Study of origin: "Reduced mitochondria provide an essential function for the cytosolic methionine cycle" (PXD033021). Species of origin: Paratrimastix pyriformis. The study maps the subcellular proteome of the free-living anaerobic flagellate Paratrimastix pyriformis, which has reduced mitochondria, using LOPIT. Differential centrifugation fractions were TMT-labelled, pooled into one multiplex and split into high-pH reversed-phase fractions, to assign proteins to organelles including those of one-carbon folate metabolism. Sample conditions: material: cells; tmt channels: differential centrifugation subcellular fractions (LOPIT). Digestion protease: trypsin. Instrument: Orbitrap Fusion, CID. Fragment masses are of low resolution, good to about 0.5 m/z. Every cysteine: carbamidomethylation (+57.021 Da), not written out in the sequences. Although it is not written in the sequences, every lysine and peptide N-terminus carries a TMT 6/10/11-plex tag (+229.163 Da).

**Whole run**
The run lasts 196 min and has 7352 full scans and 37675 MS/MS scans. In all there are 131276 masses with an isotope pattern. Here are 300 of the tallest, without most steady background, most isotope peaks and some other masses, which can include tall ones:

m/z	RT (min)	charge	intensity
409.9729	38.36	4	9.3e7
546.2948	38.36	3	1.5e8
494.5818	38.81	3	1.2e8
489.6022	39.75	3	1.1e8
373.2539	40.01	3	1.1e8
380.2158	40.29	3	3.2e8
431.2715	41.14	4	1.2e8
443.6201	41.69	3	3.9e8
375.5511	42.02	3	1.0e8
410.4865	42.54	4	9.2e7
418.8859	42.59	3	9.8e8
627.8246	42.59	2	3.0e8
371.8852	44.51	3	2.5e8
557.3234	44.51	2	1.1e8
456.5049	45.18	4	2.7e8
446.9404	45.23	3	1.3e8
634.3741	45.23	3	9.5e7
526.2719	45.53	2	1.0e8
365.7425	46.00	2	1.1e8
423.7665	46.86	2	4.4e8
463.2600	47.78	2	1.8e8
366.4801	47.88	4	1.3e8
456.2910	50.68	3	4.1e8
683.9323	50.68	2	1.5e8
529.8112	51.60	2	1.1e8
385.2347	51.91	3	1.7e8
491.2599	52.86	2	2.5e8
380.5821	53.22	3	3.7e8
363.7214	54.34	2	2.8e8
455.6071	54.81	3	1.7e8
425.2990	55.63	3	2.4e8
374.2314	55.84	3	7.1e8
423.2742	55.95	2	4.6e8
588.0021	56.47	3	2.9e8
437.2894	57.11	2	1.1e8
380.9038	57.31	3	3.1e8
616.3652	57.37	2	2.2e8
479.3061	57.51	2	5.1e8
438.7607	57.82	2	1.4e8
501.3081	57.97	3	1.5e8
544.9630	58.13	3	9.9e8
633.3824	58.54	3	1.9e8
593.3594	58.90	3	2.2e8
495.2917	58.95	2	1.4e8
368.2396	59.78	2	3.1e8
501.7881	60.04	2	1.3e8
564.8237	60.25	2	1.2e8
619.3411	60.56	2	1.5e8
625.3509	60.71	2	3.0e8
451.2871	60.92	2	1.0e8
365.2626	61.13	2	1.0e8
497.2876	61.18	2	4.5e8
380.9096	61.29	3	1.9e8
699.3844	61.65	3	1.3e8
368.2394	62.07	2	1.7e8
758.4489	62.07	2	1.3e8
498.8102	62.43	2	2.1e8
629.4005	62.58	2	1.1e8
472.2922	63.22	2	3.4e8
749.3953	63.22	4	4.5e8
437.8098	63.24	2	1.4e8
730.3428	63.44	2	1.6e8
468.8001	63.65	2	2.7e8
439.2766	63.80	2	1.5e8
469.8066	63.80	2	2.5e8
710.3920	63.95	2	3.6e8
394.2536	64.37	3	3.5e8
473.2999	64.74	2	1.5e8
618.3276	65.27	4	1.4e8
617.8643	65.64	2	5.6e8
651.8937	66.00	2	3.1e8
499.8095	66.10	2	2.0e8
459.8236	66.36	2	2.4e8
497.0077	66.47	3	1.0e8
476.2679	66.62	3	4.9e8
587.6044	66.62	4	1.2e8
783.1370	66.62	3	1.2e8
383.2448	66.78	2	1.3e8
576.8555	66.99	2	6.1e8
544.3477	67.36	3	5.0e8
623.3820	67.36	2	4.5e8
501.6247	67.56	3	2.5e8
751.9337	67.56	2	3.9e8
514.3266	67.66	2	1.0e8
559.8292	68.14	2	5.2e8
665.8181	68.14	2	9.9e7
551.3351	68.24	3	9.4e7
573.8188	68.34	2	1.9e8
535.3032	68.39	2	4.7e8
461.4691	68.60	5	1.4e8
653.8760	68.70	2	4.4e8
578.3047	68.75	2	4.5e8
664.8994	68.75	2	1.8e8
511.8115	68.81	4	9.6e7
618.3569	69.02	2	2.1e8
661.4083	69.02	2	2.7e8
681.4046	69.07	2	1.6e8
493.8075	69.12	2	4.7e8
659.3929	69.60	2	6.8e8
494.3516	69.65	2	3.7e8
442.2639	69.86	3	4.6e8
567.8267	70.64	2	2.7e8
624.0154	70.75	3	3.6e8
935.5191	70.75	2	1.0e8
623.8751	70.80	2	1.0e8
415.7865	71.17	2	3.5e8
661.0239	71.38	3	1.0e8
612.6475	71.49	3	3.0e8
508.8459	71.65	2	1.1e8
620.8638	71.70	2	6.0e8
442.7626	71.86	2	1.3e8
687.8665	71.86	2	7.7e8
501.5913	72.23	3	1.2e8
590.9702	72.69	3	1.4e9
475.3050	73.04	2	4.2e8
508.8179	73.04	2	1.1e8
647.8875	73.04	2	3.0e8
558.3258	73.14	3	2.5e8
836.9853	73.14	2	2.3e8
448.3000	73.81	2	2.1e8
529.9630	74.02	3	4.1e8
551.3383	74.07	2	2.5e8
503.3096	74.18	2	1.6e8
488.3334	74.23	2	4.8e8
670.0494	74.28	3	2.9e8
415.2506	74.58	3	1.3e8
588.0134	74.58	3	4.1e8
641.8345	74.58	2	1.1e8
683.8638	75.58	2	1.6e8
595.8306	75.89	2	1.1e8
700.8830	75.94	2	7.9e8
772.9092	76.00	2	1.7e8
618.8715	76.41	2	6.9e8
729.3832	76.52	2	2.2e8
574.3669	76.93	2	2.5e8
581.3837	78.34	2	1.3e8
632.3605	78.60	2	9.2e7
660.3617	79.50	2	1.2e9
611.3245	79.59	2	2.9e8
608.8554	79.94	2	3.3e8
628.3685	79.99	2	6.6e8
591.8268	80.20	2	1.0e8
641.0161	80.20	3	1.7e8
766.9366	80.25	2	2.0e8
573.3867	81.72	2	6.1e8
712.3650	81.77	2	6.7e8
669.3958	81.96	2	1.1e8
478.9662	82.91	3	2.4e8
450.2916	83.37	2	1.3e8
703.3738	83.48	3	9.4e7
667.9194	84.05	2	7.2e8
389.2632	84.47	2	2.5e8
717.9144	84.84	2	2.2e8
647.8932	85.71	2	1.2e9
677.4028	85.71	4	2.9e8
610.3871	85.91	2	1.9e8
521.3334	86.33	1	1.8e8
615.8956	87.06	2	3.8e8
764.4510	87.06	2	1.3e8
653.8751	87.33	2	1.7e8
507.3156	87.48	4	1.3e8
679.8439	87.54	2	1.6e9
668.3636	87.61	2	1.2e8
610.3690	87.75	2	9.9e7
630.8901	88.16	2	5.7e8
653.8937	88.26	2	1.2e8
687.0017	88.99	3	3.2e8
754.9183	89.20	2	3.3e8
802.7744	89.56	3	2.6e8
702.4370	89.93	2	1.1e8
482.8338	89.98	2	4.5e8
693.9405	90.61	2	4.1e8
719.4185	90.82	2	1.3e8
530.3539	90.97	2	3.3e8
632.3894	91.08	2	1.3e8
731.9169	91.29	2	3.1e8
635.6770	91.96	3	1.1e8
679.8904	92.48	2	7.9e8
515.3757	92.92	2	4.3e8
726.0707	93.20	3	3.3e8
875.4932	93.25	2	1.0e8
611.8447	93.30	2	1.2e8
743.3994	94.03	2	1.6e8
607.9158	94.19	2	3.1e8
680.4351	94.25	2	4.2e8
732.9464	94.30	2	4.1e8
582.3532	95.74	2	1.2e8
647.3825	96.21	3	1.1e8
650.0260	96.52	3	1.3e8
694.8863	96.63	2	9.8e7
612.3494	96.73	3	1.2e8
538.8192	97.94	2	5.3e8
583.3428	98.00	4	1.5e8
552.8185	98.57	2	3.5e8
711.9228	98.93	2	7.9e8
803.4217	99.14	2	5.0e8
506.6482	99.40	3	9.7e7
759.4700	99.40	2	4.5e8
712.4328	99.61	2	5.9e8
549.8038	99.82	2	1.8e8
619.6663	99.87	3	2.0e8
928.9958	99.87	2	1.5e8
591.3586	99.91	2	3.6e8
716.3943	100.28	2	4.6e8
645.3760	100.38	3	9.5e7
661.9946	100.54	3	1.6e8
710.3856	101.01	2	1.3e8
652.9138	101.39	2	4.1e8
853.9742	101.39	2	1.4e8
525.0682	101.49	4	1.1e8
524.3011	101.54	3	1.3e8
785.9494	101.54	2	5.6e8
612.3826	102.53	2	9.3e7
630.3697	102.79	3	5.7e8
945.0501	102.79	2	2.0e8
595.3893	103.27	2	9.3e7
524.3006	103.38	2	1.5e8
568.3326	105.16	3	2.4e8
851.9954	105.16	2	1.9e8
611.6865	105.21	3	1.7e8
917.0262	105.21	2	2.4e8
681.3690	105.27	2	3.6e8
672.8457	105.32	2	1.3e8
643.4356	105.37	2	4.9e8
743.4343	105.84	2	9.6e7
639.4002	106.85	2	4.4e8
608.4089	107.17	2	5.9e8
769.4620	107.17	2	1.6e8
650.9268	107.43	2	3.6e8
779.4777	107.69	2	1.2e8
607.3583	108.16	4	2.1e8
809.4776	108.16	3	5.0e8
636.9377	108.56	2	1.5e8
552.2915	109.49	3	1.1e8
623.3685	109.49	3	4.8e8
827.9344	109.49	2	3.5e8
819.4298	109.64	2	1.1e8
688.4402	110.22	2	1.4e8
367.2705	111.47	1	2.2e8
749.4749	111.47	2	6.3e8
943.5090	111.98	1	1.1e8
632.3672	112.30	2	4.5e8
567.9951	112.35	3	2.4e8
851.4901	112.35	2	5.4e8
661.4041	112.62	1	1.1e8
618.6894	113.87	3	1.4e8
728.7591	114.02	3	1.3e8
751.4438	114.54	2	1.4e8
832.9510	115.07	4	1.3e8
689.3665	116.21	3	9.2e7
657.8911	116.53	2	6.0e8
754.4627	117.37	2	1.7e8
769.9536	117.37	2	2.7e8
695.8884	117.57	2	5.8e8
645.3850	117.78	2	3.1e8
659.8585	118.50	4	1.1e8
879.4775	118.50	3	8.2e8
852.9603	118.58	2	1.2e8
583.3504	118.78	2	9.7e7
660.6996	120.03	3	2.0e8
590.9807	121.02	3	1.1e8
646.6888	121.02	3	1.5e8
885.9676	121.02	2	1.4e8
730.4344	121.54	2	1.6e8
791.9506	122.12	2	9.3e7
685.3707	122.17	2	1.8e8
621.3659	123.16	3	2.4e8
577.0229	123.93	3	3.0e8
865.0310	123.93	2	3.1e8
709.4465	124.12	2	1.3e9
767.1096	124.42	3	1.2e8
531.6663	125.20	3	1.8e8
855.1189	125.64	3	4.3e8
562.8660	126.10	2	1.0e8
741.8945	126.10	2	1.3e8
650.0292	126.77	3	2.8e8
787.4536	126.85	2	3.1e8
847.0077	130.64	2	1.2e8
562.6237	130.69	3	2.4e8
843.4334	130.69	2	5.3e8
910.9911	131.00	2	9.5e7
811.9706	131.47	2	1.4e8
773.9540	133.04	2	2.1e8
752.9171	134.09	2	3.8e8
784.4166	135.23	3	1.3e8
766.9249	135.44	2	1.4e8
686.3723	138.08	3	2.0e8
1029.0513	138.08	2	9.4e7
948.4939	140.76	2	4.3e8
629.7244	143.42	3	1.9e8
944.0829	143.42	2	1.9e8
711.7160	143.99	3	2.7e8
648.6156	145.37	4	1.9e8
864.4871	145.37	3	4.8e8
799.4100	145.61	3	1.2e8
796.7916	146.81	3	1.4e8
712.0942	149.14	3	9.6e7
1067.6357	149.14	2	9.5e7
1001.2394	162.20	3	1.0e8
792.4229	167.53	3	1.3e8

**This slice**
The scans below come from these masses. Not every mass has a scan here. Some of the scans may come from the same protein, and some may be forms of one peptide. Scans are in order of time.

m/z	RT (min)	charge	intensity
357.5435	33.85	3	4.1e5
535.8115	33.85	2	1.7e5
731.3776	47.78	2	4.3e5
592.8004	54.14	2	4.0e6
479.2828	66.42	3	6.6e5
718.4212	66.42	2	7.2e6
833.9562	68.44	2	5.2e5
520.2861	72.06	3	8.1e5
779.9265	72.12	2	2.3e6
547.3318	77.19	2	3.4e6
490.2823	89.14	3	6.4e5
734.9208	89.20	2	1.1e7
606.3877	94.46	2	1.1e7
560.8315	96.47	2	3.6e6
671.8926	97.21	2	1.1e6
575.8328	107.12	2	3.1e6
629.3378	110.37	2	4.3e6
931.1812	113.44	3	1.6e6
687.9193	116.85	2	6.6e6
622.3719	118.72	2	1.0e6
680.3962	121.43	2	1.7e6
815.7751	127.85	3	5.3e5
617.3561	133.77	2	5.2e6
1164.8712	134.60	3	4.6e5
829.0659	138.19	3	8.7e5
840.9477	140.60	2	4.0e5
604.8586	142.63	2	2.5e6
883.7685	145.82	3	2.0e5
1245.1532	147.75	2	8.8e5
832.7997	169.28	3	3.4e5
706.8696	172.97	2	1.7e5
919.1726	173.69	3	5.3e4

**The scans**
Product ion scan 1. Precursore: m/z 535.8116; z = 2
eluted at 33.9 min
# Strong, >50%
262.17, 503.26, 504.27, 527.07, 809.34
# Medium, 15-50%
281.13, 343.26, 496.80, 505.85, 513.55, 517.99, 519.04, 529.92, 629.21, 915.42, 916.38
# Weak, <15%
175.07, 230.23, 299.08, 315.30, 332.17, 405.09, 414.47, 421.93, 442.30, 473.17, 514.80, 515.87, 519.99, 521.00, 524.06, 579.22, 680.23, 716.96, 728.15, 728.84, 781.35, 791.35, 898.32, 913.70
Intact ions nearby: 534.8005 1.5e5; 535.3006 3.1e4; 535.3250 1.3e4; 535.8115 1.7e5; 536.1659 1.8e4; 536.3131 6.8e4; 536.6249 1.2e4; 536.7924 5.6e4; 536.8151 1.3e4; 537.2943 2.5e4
Leading candidate: LVHTESR
Reliability: 98%
Source protein: U3 small nucleolar RNA-associated protein 18 (PAPYR_4973, A0ABQ8UPA9)
Fragment ions: 175.07 [y1], 262.17 [y2], 629.21 [y5], 728.15 [y6], 343.26 [b1], 442.30 [b2], 579.22 [b3], 680.23 [b4], 809.34 [b5], 791.35 [b5-H2O], 414.47 [a2], 781.35 [a5], 527.07 [precursor-H2O^2+]

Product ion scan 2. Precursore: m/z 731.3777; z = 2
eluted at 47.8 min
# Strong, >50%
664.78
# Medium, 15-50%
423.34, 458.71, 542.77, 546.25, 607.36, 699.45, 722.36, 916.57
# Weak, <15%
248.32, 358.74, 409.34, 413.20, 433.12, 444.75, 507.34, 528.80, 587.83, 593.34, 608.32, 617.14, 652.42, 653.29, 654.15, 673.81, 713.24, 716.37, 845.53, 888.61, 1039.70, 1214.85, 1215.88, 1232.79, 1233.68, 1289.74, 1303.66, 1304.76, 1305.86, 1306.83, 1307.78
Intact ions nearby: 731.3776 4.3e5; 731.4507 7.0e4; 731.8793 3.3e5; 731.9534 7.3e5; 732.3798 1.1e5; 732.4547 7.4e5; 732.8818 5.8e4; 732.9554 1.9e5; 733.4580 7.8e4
Leading candidate: unassigned

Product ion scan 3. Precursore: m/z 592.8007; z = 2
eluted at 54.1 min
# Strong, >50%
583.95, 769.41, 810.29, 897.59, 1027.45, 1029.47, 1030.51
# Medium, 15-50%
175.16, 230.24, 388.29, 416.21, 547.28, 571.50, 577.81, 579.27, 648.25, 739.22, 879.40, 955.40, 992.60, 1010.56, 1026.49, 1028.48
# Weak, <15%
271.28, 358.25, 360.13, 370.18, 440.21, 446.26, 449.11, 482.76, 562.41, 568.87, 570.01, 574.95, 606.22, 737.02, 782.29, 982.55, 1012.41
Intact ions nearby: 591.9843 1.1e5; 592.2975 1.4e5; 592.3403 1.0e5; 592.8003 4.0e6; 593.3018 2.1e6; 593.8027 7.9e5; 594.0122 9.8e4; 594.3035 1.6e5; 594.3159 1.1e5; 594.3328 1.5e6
Leading candidate: GEYCASLR
Reliability: 99%
Source protein: AP-3 complex subunit beta (PAPYR_3863, A0ABQ8URH9)
Fragment ions: 175.16 [y1], 446.26 [y4], 606.22 [y5], 769.41 [y6], 416.21 [b2], 579.27 [b3], 739.22 [b4], 810.29 [b5], 897.59 [b6], 1010.56 [b7], 271.28 [y2-NH3], 358.25 [y3-NH3], 879.40 [b6-H2O], 992.60 [b7-H2O], 388.29 [a2], 583.95 [precursor-H2O^2+]

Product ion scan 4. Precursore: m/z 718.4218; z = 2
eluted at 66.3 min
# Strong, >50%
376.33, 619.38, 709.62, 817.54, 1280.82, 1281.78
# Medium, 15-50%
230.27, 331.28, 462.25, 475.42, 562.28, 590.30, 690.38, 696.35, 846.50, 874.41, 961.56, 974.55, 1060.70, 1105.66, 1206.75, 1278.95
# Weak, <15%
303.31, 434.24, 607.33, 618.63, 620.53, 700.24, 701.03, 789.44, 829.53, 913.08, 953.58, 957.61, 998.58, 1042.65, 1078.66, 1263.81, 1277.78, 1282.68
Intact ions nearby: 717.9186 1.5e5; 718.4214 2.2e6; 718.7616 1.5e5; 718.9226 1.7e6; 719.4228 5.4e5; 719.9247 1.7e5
Leading candidate: TMQQVGSVK
Reliability: 99%
Source protein: U3 small nucleolar RNA-associated protein 18 (PAPYR_4973, A0ABQ8UPA9)
Fragment ions: 376.33 [y1], 475.42 [y2], 619.38 [y4], 846.50 [y6], 974.55 [y7], 1105.66 [y8], 331.28 [b1], 462.25 [b2], 590.30 [b3], 817.54 [b5], 874.41 [b6], 961.56 [b7], 1060.70 [b8], 829.53 [y6-NH3], 957.61 [y7-NH3], 1042.65 [b8-H2O], 303.31 [a1], 434.24 [a2], 690.38 [a4], 789.44 [a5], 562.28 [a3 or y3], 709.62 [precursor-H2O^2+], 620.53 [y4 M+1]

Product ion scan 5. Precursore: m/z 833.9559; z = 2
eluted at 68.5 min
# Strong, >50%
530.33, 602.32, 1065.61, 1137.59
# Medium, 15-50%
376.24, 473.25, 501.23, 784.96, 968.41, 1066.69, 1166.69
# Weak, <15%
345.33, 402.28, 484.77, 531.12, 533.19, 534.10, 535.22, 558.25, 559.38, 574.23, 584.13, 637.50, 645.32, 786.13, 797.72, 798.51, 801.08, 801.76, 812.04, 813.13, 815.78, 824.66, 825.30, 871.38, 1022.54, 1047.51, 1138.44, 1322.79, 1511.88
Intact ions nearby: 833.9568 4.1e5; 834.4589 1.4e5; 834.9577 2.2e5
Leading candidate: DGVTPPPEDGPK
Reliability: 99%
Source protein: Uncharacterized protein (PAPYR_1529, A0ABQ8UYL8)
Fragment ions: 376.24 [y1], 530.33 [y3], 645.32 [y4], 871.38 [y6], 968.41 [y7], 484.77 [y7^2+], 1065.61 [y8], 533.19 [y8^2+], 1166.69 [y9], 1322.79 [y11], 345.33 [b1], 402.28 [b2], 501.23 [b3], 602.32 [b4], 1022.54 [b8], 1137.59 [b9], 1047.51 [y8-H2O], 574.23 [a4], 473.25 [a3 or y2], 584.13 [y9^2+ or b4-H2O], 1066.69 [y8 M+1], 1138.44 [b9 M+1]

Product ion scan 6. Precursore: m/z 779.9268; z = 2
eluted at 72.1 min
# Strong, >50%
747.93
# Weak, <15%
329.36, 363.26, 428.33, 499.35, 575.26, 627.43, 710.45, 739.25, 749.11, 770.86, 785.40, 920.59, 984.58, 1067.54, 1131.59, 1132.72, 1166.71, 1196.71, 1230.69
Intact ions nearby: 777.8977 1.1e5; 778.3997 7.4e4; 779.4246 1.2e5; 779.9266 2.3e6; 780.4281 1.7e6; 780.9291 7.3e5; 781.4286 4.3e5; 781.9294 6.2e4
Leading candidate: VVAQM(ox)PLPDSTR
Reliability: 90%
Source protein: Membrane carrier 4 (PAPYR_9238, M4QWA2)
Fragment ions: 363.26 [y3], 575.26 [y5], 1230.69 [y11], 428.33 [b2], 499.35 [b3], 627.43 [b4], 984.58 [b7], 1196.71 [b9], 770.86 [precursor-H2O^2+]

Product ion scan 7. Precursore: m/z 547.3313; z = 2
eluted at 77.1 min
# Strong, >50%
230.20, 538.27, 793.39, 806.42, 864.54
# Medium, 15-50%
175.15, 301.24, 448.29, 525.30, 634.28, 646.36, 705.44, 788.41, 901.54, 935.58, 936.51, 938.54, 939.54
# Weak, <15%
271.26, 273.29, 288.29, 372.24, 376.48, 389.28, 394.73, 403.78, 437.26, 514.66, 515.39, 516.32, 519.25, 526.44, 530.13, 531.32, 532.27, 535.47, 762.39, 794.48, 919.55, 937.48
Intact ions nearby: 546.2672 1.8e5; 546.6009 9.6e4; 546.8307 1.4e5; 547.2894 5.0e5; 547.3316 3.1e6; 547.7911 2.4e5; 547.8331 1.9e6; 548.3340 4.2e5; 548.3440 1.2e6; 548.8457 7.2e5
Leading candidate: AFVSATIR
Reliability: 90%
Source protein: AP-3 complex subunit beta (PAPYR_3863, A0ABQ8URH9)
Fragment ions: 175.15 [y1], 288.29 [y2], 389.28 [y3], 646.36 [y6], 793.39 [y7], 301.24 [b1], 448.29 [b2], 634.28 [b4], 705.44 [b5], 806.42 [b6], 919.55 [b7], 271.26 [y2-NH3], 372.24 [y3-NH3], 788.41 [b6-H2O], 901.54 [b7-H2O], 273.29 [a1], 519.25 [a3], 538.27 [precursor-H2O^2+], 794.48 [y7 M+1]

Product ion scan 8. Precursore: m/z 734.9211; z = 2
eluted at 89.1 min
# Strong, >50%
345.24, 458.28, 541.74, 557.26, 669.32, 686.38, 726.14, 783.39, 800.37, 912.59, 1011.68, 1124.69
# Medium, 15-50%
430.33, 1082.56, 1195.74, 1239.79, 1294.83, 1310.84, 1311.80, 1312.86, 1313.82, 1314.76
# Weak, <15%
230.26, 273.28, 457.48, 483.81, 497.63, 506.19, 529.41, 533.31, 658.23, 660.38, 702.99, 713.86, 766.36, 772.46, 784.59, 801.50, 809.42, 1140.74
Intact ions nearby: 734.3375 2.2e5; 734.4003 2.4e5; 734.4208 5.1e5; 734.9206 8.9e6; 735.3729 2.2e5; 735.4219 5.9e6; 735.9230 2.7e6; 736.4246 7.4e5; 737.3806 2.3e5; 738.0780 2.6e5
Leading candidate: DIVENPNALVR
Reliability: 99%
Source protein: AP-3 complex subunit beta (PAPYR_3863, A0ABQ8URH9)
Fragment ions: 669.32 [y6], 783.39 [y7], 912.59 [y8], 1011.68 [y9], 506.19 [y9^2+], 1124.69 [y10], 345.24 [b1], 557.26 [b3], 686.38 [b4], 800.37 [b5], 1082.56 [b8], 1195.74 [b9], 1294.83 [b10], 766.36 [y7-NH3], 430.33 [a2], 529.41 [a3], 658.23 [a4], 772.46 [a5], 458.28 [y4 or b2], 726.14 [precursor-H2O^2+], 784.59 [y7 M+1], 801.50 [b5 M+1]

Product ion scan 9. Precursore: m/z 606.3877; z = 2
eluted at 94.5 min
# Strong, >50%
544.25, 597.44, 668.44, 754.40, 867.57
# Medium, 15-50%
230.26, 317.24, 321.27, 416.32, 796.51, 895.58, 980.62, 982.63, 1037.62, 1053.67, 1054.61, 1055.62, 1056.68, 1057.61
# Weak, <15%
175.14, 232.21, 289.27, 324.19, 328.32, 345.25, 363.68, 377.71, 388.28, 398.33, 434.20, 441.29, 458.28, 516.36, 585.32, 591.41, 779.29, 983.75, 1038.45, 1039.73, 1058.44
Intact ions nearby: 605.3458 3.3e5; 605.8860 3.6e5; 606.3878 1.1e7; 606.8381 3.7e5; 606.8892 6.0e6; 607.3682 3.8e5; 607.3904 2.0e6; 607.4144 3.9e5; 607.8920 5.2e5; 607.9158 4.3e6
Leading candidate: SVQPLLLGR
Reliability: 99%
Source protein: AP-3 complex subunit beta (PAPYR_3863, A0ABQ8URH9)
Fragment ions: 175.14 [y1], 232.21 [y2], 345.25 [y3], 458.28 [y4], 668.44 [y6], 796.51 [y7], 895.58 [y8], 317.24 [b1], 416.32 [b2], 544.25 [b3], 754.40 [b5], 867.57 [b6], 980.62 [b7], 1037.62 [b8], 441.29 [y4-NH3], 398.33 [b2-H2O], 289.27 [a1], 388.28 [a2], 516.36 [a3], 597.44 [precursor-H2O^2+], 1038.45 [b8 M+1]

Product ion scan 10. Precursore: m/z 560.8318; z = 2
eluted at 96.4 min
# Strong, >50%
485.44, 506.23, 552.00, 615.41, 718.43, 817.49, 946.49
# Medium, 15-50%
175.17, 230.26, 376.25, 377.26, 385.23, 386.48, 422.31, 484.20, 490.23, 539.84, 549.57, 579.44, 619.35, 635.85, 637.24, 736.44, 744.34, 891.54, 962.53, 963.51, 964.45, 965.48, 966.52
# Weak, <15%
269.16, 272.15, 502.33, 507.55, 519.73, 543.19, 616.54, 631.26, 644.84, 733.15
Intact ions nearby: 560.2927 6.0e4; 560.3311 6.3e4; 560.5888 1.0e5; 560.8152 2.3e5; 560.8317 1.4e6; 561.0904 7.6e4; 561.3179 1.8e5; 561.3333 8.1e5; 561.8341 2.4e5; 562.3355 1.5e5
Leading candidate: FEIVVER
Reliability: 99%
Source protein: AP-3 complex subunit beta (PAPYR_3863, A0ABQ8URH9)
Fragment ions: 175.17 [y1], 502.33 [y4], 615.41 [y5], 744.34 [y6], 377.26 [b1], 506.23 [b2], 619.35 [b3], 718.43 [b4], 817.49 [b5], 946.49 [b6], 385.23 [y3-H2O], 552.00 [precursor-H2O^2+], 616.54 [y5 M+1]

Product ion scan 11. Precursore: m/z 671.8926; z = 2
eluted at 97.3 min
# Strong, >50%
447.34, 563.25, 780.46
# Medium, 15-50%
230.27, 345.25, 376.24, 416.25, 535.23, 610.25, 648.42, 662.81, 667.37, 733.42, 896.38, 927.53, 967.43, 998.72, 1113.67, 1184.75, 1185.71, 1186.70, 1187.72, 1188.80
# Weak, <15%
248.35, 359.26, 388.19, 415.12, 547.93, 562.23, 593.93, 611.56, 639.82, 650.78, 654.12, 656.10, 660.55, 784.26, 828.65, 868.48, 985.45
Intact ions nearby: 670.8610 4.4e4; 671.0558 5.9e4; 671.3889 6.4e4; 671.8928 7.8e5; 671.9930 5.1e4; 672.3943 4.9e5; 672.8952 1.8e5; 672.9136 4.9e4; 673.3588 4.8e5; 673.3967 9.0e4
Leading candidate: DAFLGYAK
Reliability: 99%
Source protein: Uncharacterized protein (PAPYR_1529, A0ABQ8UYL8)
Fragment ions: 376.24 [y1], 447.34 [y2], 610.25 [y3], 667.37 [y4], 780.46 [y5], 927.53 [y6], 998.72 [y7], 345.25 [b1], 416.25 [b2], 563.25 [b3], 733.42 [b5], 896.38 [b6], 967.43 [b7], 359.26 [y1-NH3], 388.19 [a2], 535.23 [a3], 648.42 [a4], 868.48 [a6], 662.81 [precursor-H2O^2+]

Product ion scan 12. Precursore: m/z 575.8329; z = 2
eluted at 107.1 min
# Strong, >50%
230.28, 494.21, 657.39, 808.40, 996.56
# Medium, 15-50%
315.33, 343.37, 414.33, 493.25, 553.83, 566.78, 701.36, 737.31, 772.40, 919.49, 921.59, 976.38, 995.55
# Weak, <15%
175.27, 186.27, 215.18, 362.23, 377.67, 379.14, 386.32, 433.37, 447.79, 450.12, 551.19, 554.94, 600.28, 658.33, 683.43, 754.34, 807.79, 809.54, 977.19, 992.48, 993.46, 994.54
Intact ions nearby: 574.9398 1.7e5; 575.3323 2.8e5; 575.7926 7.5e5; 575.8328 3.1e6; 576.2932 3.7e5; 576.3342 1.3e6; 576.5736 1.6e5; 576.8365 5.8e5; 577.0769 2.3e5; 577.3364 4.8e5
Leading candidate: IAWTAFGR
Reliability: 99%
Source protein: U3 small nucleolar RNA-associated protein 18 (PAPYR_4973, A0ABQ8UPA9)
Fragment ions: 379.14 [y3], 450.12 [y4], 551.19 [y5], 737.31 [y6], 808.40 [y7], 343.37 [b1], 414.33 [b2], 600.28 [b3], 701.36 [b4], 772.40 [b5], 919.49 [b6], 976.38 [b7], 215.18 [y2-NH3], 362.23 [y3-NH3], 683.43 [b4-H2O], 754.34 [b5-H2O], 315.33 [a1], 386.32 [a2], 566.78 [precursor-H2O^2+], 809.54 [y7 M+1], 977.19 [b7 M+1]

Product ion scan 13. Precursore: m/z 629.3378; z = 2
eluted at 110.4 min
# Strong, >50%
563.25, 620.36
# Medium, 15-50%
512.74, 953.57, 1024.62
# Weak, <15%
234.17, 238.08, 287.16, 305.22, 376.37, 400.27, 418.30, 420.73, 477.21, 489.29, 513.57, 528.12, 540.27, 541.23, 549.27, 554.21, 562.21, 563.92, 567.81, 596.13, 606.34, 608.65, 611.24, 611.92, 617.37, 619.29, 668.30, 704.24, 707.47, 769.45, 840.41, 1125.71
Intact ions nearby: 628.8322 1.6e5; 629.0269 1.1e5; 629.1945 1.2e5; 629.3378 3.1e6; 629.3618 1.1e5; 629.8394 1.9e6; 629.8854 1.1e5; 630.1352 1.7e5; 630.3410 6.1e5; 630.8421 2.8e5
Leading candidate: YFQTALATN
Reliability: 99%
Source protein: Membrane carrier 4 (PAPYR_9238, M4QWA2)
Fragment ions: 234.17 [y2], 305.22 [y3], 418.30 [y4], 540.27 [b2], 769.45 [b4], 840.41 [b5], 953.57 [b6], 1024.62 [b7], 1125.71 [b8], 287.16 [y3-H2O], 620.36 [precursor-H2O^2+]

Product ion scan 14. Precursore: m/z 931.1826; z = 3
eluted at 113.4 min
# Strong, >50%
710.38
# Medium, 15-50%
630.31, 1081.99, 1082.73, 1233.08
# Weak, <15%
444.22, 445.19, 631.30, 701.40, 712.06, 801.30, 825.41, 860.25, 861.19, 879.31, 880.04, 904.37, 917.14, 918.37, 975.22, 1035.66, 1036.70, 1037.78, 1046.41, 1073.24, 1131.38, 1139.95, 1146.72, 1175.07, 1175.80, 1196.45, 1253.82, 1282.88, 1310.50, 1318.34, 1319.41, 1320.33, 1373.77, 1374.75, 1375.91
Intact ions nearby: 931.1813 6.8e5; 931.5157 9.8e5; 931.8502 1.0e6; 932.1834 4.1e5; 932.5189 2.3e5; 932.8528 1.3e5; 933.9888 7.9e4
Leading candidate: VDADASATLGGADGAVRPLPAGVVNIR
Reliability: 90%
Source protein: U3 small nucleolar RNA-associated protein 18 (PAPYR_4973, A0ABQ8UPA9)
Fragment ions: 825.41 [y8], 1035.66 [y10], 860.25 [y18^2+], 1081.99 [y23^2+], 1175.07 [y25^2+], 444.22 [b2], 630.31 [b4], 701.40 [b5], 1373.77 [b13], 710.38 [y14^2+ or y7-H2O], 631.30 [b4 M+1]

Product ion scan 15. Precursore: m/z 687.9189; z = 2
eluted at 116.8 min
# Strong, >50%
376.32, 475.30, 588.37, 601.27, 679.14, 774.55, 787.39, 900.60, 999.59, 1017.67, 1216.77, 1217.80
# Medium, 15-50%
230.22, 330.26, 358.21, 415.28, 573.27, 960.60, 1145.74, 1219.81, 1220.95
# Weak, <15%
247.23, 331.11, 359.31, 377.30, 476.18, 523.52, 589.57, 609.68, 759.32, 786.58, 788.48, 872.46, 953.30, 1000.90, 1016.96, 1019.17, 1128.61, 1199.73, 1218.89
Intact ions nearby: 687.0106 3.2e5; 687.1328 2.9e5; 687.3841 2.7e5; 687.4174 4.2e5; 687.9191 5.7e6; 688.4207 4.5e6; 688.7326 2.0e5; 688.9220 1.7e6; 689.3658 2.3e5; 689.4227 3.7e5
Leading candidate: QGWWLVK
Reliability: 99%
Source protein: Squalene-tetrahymanol cyclase (PAPYR_6428, A0ABQ8UHK5)
Fragment ions: 376.32 [y1], 475.30 [y2], 588.37 [y3], 774.55 [y4], 960.60 [y5], 1017.67 [y6], 358.21 [b1], 415.28 [b2], 601.27 [b3], 787.39 [b4], 900.60 [b5], 999.59 [b6], 330.26 [a1], 573.27 [a3], 872.46 [a5], 679.14 [precursor-H2O^2+], 377.30 [y1 M+1], 476.18 [y2 M+1], 788.48 [b4 M+1]

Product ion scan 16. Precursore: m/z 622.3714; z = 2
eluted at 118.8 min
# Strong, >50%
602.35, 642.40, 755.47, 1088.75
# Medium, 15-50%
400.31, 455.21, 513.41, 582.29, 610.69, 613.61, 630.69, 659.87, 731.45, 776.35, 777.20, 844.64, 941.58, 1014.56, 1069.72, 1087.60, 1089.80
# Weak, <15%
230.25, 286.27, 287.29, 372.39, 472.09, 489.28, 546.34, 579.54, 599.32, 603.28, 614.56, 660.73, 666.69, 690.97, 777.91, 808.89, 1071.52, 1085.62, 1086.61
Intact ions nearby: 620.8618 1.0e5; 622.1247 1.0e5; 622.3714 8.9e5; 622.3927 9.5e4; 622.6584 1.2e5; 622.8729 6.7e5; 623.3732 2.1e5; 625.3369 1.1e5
Leading candidate: GLLEIWQR
Reliability: 99%
Source protein: Uncharacterized protein (PAPYR_5486, A0ABQ8UMM6)
Fragment ions: 489.28 [y3], 602.35 [y4], 731.45 [y5], 844.64 [y6], 400.31 [b2], 513.41 [b3], 642.40 [b4], 755.47 [b5], 941.58 [b6], 1069.72 [b7], 286.27 [y2-NH3], 372.39 [a2], 613.61 [precursor-H2O^2+], 603.28 [y4 M+1]

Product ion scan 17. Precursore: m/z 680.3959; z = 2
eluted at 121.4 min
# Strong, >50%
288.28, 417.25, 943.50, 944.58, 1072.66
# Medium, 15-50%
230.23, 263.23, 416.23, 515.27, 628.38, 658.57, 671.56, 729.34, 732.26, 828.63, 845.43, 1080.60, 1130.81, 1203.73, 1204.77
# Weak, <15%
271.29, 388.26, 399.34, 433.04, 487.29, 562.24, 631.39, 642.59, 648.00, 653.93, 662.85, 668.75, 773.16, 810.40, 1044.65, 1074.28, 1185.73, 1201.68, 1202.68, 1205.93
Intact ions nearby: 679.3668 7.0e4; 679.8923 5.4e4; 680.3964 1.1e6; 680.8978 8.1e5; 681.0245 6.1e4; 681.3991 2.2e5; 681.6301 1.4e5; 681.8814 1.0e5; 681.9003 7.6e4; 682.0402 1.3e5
Leading candidate: WVLTVDEIR
Reliability: 99%
Source protein: Uncharacterized protein (PAPYR_1529, A0ABQ8UYL8)
Fragment ions: 288.28 [y2], 417.25 [y3], 631.39 [y5], 732.26 [y6], 845.43 [y7], 416.23 [b1], 515.27 [b2], 628.38 [b3], 729.34 [b4], 828.63 [b5], 943.50 [b6], 1072.66 [b7], 1185.73 [b8], 271.29 [y2-NH3], 399.34 [y3-H2O], 810.40 [b5-H2O], 388.26 [a1], 487.29 [a2], 1044.65 [a7], 671.56 [precursor-H2O^2+]

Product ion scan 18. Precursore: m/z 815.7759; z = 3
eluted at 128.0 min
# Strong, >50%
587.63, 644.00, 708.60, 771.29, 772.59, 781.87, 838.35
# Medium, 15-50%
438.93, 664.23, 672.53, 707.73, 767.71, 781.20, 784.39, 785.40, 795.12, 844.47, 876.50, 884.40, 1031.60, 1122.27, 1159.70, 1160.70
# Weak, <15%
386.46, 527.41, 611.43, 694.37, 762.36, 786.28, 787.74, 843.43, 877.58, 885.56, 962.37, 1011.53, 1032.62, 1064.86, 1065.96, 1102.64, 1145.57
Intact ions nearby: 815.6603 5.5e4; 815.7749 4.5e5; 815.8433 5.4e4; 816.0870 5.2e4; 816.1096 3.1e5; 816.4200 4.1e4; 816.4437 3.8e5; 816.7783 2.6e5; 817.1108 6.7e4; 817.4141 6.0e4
Leading candidate: ALLHPDPEAIGAFLPGADQQR
Reliability: 99%
Source protein: DNA-dependent protein kinase catalytic subunit (PAPYR_1874, A0ABQ8USC9)
Fragment ions: 771.29 [y7], 884.40 [y8], 1031.60 [y9], 1159.70 [y11], 785.40 [y15^2+], 527.41 [b3], 876.50 [b6], 438.93 [b6^2+], 587.63 [b9^2+], 644.00 [b10^2+], 707.73 [b12^2+], 781.87 [b13^2+], 838.35 [b14^2+], 772.59 [b13-H2O^2+], 1145.57 [a9], 386.46 [y7^2+ or a2], 672.53 [y13^2+ or b11^2+], 1102.64 [b8 or y10], 877.58 [b6 M+1], 885.56 [y8 M+1], 1032.62 [y9 M+1], 1160.70 [y11 M+1]

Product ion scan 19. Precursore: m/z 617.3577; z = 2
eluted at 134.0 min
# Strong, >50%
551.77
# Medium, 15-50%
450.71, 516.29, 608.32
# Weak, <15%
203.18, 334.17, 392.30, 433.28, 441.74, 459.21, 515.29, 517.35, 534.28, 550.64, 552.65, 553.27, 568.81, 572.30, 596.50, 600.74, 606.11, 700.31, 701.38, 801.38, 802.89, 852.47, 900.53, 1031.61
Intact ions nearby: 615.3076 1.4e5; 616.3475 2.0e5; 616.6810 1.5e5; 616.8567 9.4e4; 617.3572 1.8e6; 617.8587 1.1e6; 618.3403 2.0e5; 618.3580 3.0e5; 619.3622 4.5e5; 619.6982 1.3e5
Leading candidate: SAALGATVMAL
Reliability: 99%
Source protein: Membrane carrier 4 (PAPYR_9238, M4QWA2)
Fragment ions: 203.18 [y2], 334.17 [y3], 433.28 [y4], 534.28 [y5], 572.30 [b4], 700.31 [b6], 801.38 [b7], 900.53 [b8], 1031.61 [b9], 516.29 [y5-H2O], 608.32 [precursor-H2O^2+], 517.35 [y5-H2O M+1], 701.38 [b6 M+1]

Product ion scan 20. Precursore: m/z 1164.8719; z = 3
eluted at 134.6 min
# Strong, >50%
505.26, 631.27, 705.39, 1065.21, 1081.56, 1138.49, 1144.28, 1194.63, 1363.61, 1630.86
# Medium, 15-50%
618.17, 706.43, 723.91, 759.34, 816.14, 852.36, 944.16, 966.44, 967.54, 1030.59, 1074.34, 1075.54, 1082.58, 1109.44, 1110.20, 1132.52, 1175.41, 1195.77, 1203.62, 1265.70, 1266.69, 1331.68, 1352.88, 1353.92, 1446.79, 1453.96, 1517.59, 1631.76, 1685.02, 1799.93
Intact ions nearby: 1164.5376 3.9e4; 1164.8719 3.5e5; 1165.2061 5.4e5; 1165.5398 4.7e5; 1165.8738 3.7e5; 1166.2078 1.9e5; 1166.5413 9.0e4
Leading candidate: no confident match

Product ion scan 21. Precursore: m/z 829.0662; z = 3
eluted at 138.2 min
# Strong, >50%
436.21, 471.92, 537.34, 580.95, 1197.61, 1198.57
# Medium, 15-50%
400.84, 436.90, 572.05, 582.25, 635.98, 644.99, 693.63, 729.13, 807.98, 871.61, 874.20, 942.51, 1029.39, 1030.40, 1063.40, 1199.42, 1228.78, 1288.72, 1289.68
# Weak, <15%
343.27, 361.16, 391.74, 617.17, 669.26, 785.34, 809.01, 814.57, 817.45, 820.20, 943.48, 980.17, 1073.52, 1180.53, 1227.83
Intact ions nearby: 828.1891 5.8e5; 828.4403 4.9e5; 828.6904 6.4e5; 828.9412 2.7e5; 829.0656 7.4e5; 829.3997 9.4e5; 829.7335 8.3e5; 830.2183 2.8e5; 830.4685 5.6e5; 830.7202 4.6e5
Leading candidate: IPAASMAAMSQPAPWEQQGGGGN
Reliability: 90%
Source protein: AP-3 complex subunit beta (PAPYR_3863, A0ABQ8URH9)
Fragment ions: 361.16 [y5], 617.17 [y7], 1029.39 [y10], 1197.61 [y12], 343.27 [b1], 582.25 [b4], 669.26 [b5], 871.61 [b7], 436.21 [b7^2+], 942.51 [b8], 471.92 [b8^2+], 1073.52 [b9], 537.34 [b9^2+], 1288.72 [b11], 644.99 [b11^2+], 693.63 [b12^2+], 729.13 [b13^2+], 1063.40 [b18^2+], 1180.53 [y12-NH3], 635.98 [b11-H2O^2+], 943.48 [b8 M+1], 1030.40 [y10 M+1], 1198.57 [y12 M+1], 1289.68 [b11 M+1]

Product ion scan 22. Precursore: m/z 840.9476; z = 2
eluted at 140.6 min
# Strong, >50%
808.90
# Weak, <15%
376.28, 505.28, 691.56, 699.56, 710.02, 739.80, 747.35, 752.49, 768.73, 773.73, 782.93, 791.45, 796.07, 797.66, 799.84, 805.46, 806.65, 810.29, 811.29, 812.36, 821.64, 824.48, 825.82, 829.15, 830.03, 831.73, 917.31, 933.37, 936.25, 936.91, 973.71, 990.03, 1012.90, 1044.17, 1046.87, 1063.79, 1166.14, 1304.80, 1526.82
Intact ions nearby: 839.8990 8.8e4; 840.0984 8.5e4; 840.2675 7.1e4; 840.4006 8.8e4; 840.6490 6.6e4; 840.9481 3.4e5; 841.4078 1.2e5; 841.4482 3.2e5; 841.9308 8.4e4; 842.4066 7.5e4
Leading candidate: DSM(ox)IECIVSLLR
Reliability: 60%
Competing matches: something else [40%]
Source protein: AP-3 complex subunit beta (PAPYR_3863, A0ABQ8URH9), if the peptide is right
Fragment ions: none

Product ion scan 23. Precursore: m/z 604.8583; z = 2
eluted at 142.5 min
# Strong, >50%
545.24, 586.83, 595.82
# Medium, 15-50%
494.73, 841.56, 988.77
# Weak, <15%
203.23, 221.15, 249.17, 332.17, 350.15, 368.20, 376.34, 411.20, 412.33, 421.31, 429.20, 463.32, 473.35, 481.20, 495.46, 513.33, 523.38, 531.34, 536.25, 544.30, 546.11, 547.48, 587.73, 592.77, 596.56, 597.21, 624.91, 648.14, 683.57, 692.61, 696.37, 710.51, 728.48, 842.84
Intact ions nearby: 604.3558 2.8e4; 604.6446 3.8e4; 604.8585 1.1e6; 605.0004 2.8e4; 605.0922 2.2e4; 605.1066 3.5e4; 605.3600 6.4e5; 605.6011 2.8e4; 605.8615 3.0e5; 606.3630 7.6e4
Leading candidate: GLISGAIFTT
Reliability: 85%
Competing matches: something else [15%]
Source protein: Membrane carrier 4 (PAPYR_9238, M4QWA2)
Fragment ions: 221.15 [y2], 368.20 [y3], 481.20 [y4], 696.37 [y7], 513.33 [b3], 728.48 [b6], 841.56 [b7], 988.77 [b8], 350.15 [y3-H2O], 463.32 [y4-H2O], 595.82 [precursor-H2O^2+]

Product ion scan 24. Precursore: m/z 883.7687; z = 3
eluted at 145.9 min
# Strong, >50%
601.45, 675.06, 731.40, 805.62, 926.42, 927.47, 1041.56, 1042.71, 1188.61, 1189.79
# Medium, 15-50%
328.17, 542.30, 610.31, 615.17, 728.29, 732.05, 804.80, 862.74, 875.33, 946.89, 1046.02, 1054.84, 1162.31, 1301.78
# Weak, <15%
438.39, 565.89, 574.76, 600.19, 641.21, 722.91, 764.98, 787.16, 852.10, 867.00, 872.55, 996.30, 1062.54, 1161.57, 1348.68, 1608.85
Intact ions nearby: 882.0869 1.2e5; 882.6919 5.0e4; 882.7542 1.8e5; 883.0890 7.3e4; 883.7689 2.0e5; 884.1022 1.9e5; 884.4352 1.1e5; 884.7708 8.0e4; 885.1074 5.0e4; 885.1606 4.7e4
Leading candidate: EVAAQFADSAELFDPSTVDVTAH
Reliability: 99%
Source protein: Squalene-tetrahymanol cyclase (PAPYR_6428, A0ABQ8UHK5)
Fragment ions: 328.17 [y3], 542.30 [y5], 641.21 [y6], 926.42 [y9], 1041.56 [y10], 1188.61 [y11], 1301.78 [y12], 600.19 [b4], 728.29 [b5], 875.33 [b6], 438.39 [b6^2+], 610.31 [b10^2+], 1348.68 [b11], 675.06 [b11^2+], 731.40 [b12^2+], 1608.85 [b13], 804.80 [b13^2+], 862.74 [b14^2+], 1054.84 [b18^2+], 1161.57 [b20^2+], 996.30 [b17-H2O^2+], 927.47 [y9 M+1], 1042.71 [y10 M+1]

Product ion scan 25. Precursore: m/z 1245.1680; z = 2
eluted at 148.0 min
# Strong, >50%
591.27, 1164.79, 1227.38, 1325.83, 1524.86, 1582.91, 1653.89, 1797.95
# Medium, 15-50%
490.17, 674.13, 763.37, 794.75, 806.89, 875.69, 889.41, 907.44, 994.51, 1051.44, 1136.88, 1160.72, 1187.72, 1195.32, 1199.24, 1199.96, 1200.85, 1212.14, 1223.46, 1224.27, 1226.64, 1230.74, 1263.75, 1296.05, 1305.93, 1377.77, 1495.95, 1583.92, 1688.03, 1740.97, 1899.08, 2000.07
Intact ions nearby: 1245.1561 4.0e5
Leading candidate: FITTGSASGIVNFYQAESVLR
Reliability: 99%
Source protein: U3 small nucleolar RNA-associated protein 18 (PAPYR_4973, A0ABQ8UPA9)
Fragment ions: 674.13 [y6], 1226.64 [y10], 1325.83 [y11], 1495.95 [y13], 1582.91 [y14], 1653.89 [y15], 1740.97 [y16], 1797.95 [y17], 1899.08 [y18], 2000.07 [y19], 490.17 [b2], 591.27 [b3], 907.44 [b7], 994.51 [b8], 1051.44 [b9], 1164.79 [b10], 1263.75 [b11], 1377.77 [b12], 1524.86 [b13], 1688.03 [b14], 889.41 [b7-H2O], 1583.92 [y14 M+1]

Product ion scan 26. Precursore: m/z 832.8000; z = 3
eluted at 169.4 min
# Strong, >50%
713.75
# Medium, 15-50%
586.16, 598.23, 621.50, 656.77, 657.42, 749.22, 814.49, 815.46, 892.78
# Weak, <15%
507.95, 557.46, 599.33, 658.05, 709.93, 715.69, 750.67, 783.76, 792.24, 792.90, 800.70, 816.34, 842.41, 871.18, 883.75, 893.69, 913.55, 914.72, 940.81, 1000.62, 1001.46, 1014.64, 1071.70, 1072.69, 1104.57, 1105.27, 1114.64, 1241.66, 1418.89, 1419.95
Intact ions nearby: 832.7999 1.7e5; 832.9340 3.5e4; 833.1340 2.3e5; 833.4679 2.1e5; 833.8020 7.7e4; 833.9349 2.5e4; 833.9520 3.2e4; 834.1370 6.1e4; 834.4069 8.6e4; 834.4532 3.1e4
Leading candidate: LQGCVGAVVGAALASVTDPIVNR
Reliability: 90%
Source protein: Membrane carrier 4 (PAPYR_9238, M4QWA2)
Fragment ions: 598.23 [y5], 814.49 [y7], 913.55 [y8], 1000.62 [y9], 1071.70 [y10], 1014.64 [b8], 586.16 [b10^2+], 1241.66 [b11], 621.50 [b11^2+], 656.77 [b12^2+], 713.75 [b13^2+], 749.22 [b14^2+], 792.90 [b15^2+], 892.78 [b17^2+], 599.33 [y5 M+1], 815.46 [y7 M+1], 914.72 [y8 M+1], 1001.46 [y9 M+1], 1072.69 [y10 M+1]

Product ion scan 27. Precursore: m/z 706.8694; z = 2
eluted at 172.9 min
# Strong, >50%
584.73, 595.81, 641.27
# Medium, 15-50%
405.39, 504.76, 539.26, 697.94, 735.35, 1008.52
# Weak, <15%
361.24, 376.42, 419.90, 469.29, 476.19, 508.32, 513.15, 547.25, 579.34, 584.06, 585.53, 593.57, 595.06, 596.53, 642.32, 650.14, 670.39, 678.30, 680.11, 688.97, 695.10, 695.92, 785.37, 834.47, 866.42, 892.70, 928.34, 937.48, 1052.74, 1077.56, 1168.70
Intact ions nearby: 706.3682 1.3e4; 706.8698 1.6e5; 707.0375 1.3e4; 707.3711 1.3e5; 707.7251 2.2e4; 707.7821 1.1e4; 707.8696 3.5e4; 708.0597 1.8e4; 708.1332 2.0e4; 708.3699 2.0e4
Leading candidate: MFAGVMAACLL
Reliability: 99%
Source protein: Membrane carrier 4 (PAPYR_9238, M4QWA2)
Fragment ions: 405.39 [y3], 476.19 [y4], 547.25 [y5], 678.30 [y6], 834.47 [y8], 361.24 [b1], 508.32 [b2], 579.34 [b3], 735.35 [b5], 866.42 [b6], 937.48 [b7], 1008.52 [b8], 1168.70 [b9], 697.94 [precursor-H2O^2+]

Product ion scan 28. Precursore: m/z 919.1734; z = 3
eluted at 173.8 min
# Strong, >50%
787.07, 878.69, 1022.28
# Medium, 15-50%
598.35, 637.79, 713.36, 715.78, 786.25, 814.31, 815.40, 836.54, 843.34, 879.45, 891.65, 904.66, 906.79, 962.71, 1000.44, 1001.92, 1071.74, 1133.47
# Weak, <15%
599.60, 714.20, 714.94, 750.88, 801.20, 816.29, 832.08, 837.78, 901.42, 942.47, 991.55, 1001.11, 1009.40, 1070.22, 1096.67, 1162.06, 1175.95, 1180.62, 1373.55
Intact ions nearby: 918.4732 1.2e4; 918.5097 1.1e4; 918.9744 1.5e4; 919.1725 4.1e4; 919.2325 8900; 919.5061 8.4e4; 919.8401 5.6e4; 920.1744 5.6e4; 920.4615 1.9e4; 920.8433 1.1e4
Compared with scan 26, the neutral mass is about 259.12 Da heavier. Shared peaks include that scan's y5, y7, y9 and y10. Moved by the same mass, divided by the ion's charge: that scan's b10^2+ to 715.78 (b13^2+ here), b11^2+ to 750.88 (b14^2+ here), b12^2+ to 786.25 (b15^2+ here), b13^2+ to 843.34 (b16^2+ here), b14^2+ to 878.69 (b17^2+ here).
Leading candidate: SATLQGCVGAVVGAALASVTDPIVNR
Reliability: 90%
Source protein: Membrane carrier 4 (PAPYR_9238, M4QWA2)
Fragment ions: 598.35 [y5], 713.36 [y6], 814.31 [y7], 1000.44 [y9], 1071.74 [y10], 715.78 [b13^2+], 750.88 [b14^2+], 786.25 [b15^2+], 843.34 [b16^2+], 878.69 [b17^2+], 1022.28 [b20^2+], 962.71 [b19-H2O^2+], 714.20 [y6 M+1]

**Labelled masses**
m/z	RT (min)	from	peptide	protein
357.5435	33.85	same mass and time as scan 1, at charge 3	LVHTESR	U3 small nucleolar RNA-associated protein 18 (A0ABQ8UPA9)
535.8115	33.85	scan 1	LVHTESR	U3 small nucleolar RNA-associated protein 18 (A0ABQ8UPA9)
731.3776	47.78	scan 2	unknown	-
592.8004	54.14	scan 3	GEYCASLR	AP-3 complex subunit beta (A0ABQ8URH9)
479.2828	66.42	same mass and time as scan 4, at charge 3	TMQQVGSVK	U3 small nucleolar RNA-associated protein 18 (A0ABQ8UPA9)
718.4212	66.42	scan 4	TMQQVGSVK	U3 small nucleolar RNA-associated protein 18 (A0ABQ8UPA9)
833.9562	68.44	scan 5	DGVTPPPEDGPK	Uncharacterized protein (A0ABQ8UYL8)
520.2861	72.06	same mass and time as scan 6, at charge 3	VVAQM(ox)PLPDSTR	Membrane carrier 4 (M4QWA2)
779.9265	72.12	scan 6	VVAQM(ox)PLPDSTR	Membrane carrier 4 (M4QWA2)
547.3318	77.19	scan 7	AFVSATIR	AP-3 complex subunit beta (A0ABQ8URH9)
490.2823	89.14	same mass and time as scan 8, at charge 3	DIVENPNALVR	AP-3 complex subunit beta (A0ABQ8URH9)
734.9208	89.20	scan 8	DIVENPNALVR	AP-3 complex subunit beta (A0ABQ8URH9)
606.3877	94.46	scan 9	SVQPLLLGR	AP-3 complex subunit beta (A0ABQ8URH9)
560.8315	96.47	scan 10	FEIVVER	AP-3 complex subunit beta (A0ABQ8URH9)
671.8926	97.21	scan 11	DAFLGYAK	Uncharacterized protein (A0ABQ8UYL8)
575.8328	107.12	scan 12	IAWTAFGR	U3 small nucleolar RNA-associated protein 18 (A0ABQ8UPA9)
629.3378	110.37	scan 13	YFQTALATN	Membrane carrier 4 (M4QWA2)
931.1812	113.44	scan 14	VDADASATLGGADGAVRPLPAGVVNIR	U3 small nucleolar RNA-associated protein 18 (A0ABQ8UPA9)
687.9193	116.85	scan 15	QGWWLVK	Squalene-tetrahymanol cyclase (A0ABQ8UHK5)
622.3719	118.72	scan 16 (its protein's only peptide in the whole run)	GLLEIWQR	Uncharacterized protein (A0ABQ8UMM6) (rests on one peptide)
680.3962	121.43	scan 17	WVLTVDEIR	Uncharacterized protein (A0ABQ8UYL8)
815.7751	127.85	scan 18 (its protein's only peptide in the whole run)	ALLHPDPEAIGAFLPGADQQR	DNA-dependent protein kinase catalytic subunit (A0ABQ8USC9) (rests on one peptide)
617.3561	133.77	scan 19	SAALGATVMAL	Membrane carrier 4 (M4QWA2)
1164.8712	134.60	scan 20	unknown	-
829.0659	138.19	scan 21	IPAASMAAMSQPAPWEQQGGGGN	AP-3 complex subunit beta (A0ABQ8URH9)
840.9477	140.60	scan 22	DSM(ox)IECIVSLLR (uncertain)	AP-3 complex subunit beta (A0ABQ8URH9), if the peptide is right
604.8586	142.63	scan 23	GLISGAIFTT	Membrane carrier 4 (M4QWA2)
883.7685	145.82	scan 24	EVAAQFADSAELFDPSTVDVTAH	Squalene-tetrahymanol cyclase (A0ABQ8UHK5)
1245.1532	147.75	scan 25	FITTGSASGIVNFYQAESVLR	U3 small nucleolar RNA-associated protein 18 (A0ABQ8UPA9)
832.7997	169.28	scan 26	LQGCVGAVVGAALASVTDPIVNR	Membrane carrier 4 (M4QWA2)
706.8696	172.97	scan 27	MFAGVMAACLL	Membrane carrier 4 (M4QWA2)
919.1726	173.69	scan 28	SATLQGCVGAVVGAALASVTDPIVNR	Membrane carrier 4 (M4QWA2)

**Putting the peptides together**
- Scans 1, 4, 12, 14 and 25: 5 peptides of U3 small nucleolar RNA-associated protein 18 (PAPYR_4973, A0ABQ8UPA9). These scans cover residues 164-190, 283-290, 338-346, 405-425 and 467-473 of its 521 residues.
- Scans 3, 7, 8, 9, 10 and 21: 6 peptides of AP-3 complex subunit beta (PAPYR_3863, A0ABQ8URH9). These scans cover residues 96-106, 326-334, 462-469, 549-556, 682-704 and 923-929 of its 1070 residues. Scan 22 may belong here too.
- Scans 5, 11 and 17: 3 peptides of Uncharacterized protein (PAPYR_1529, A0ABQ8UYL8). These scans cover residues 97-108, 173-180 and 373-381 of its 499 residues.
- Scans 6, 13, 19, 23, 26, 27 and 28: 7 peptides of Membrane carrier 4 (PAPYR_9238, M4QWA2). These scans cover residues 29-54, 77-85, 98-119, 182-192 and 225-235 of its 268 residues.
- Scans 15 and 24: 2 peptides of Squalene-tetrahymanol cyclase (PAPYR_6428, A0ABQ8UHK5). These scans cover residues 514-543 of its 732 residues.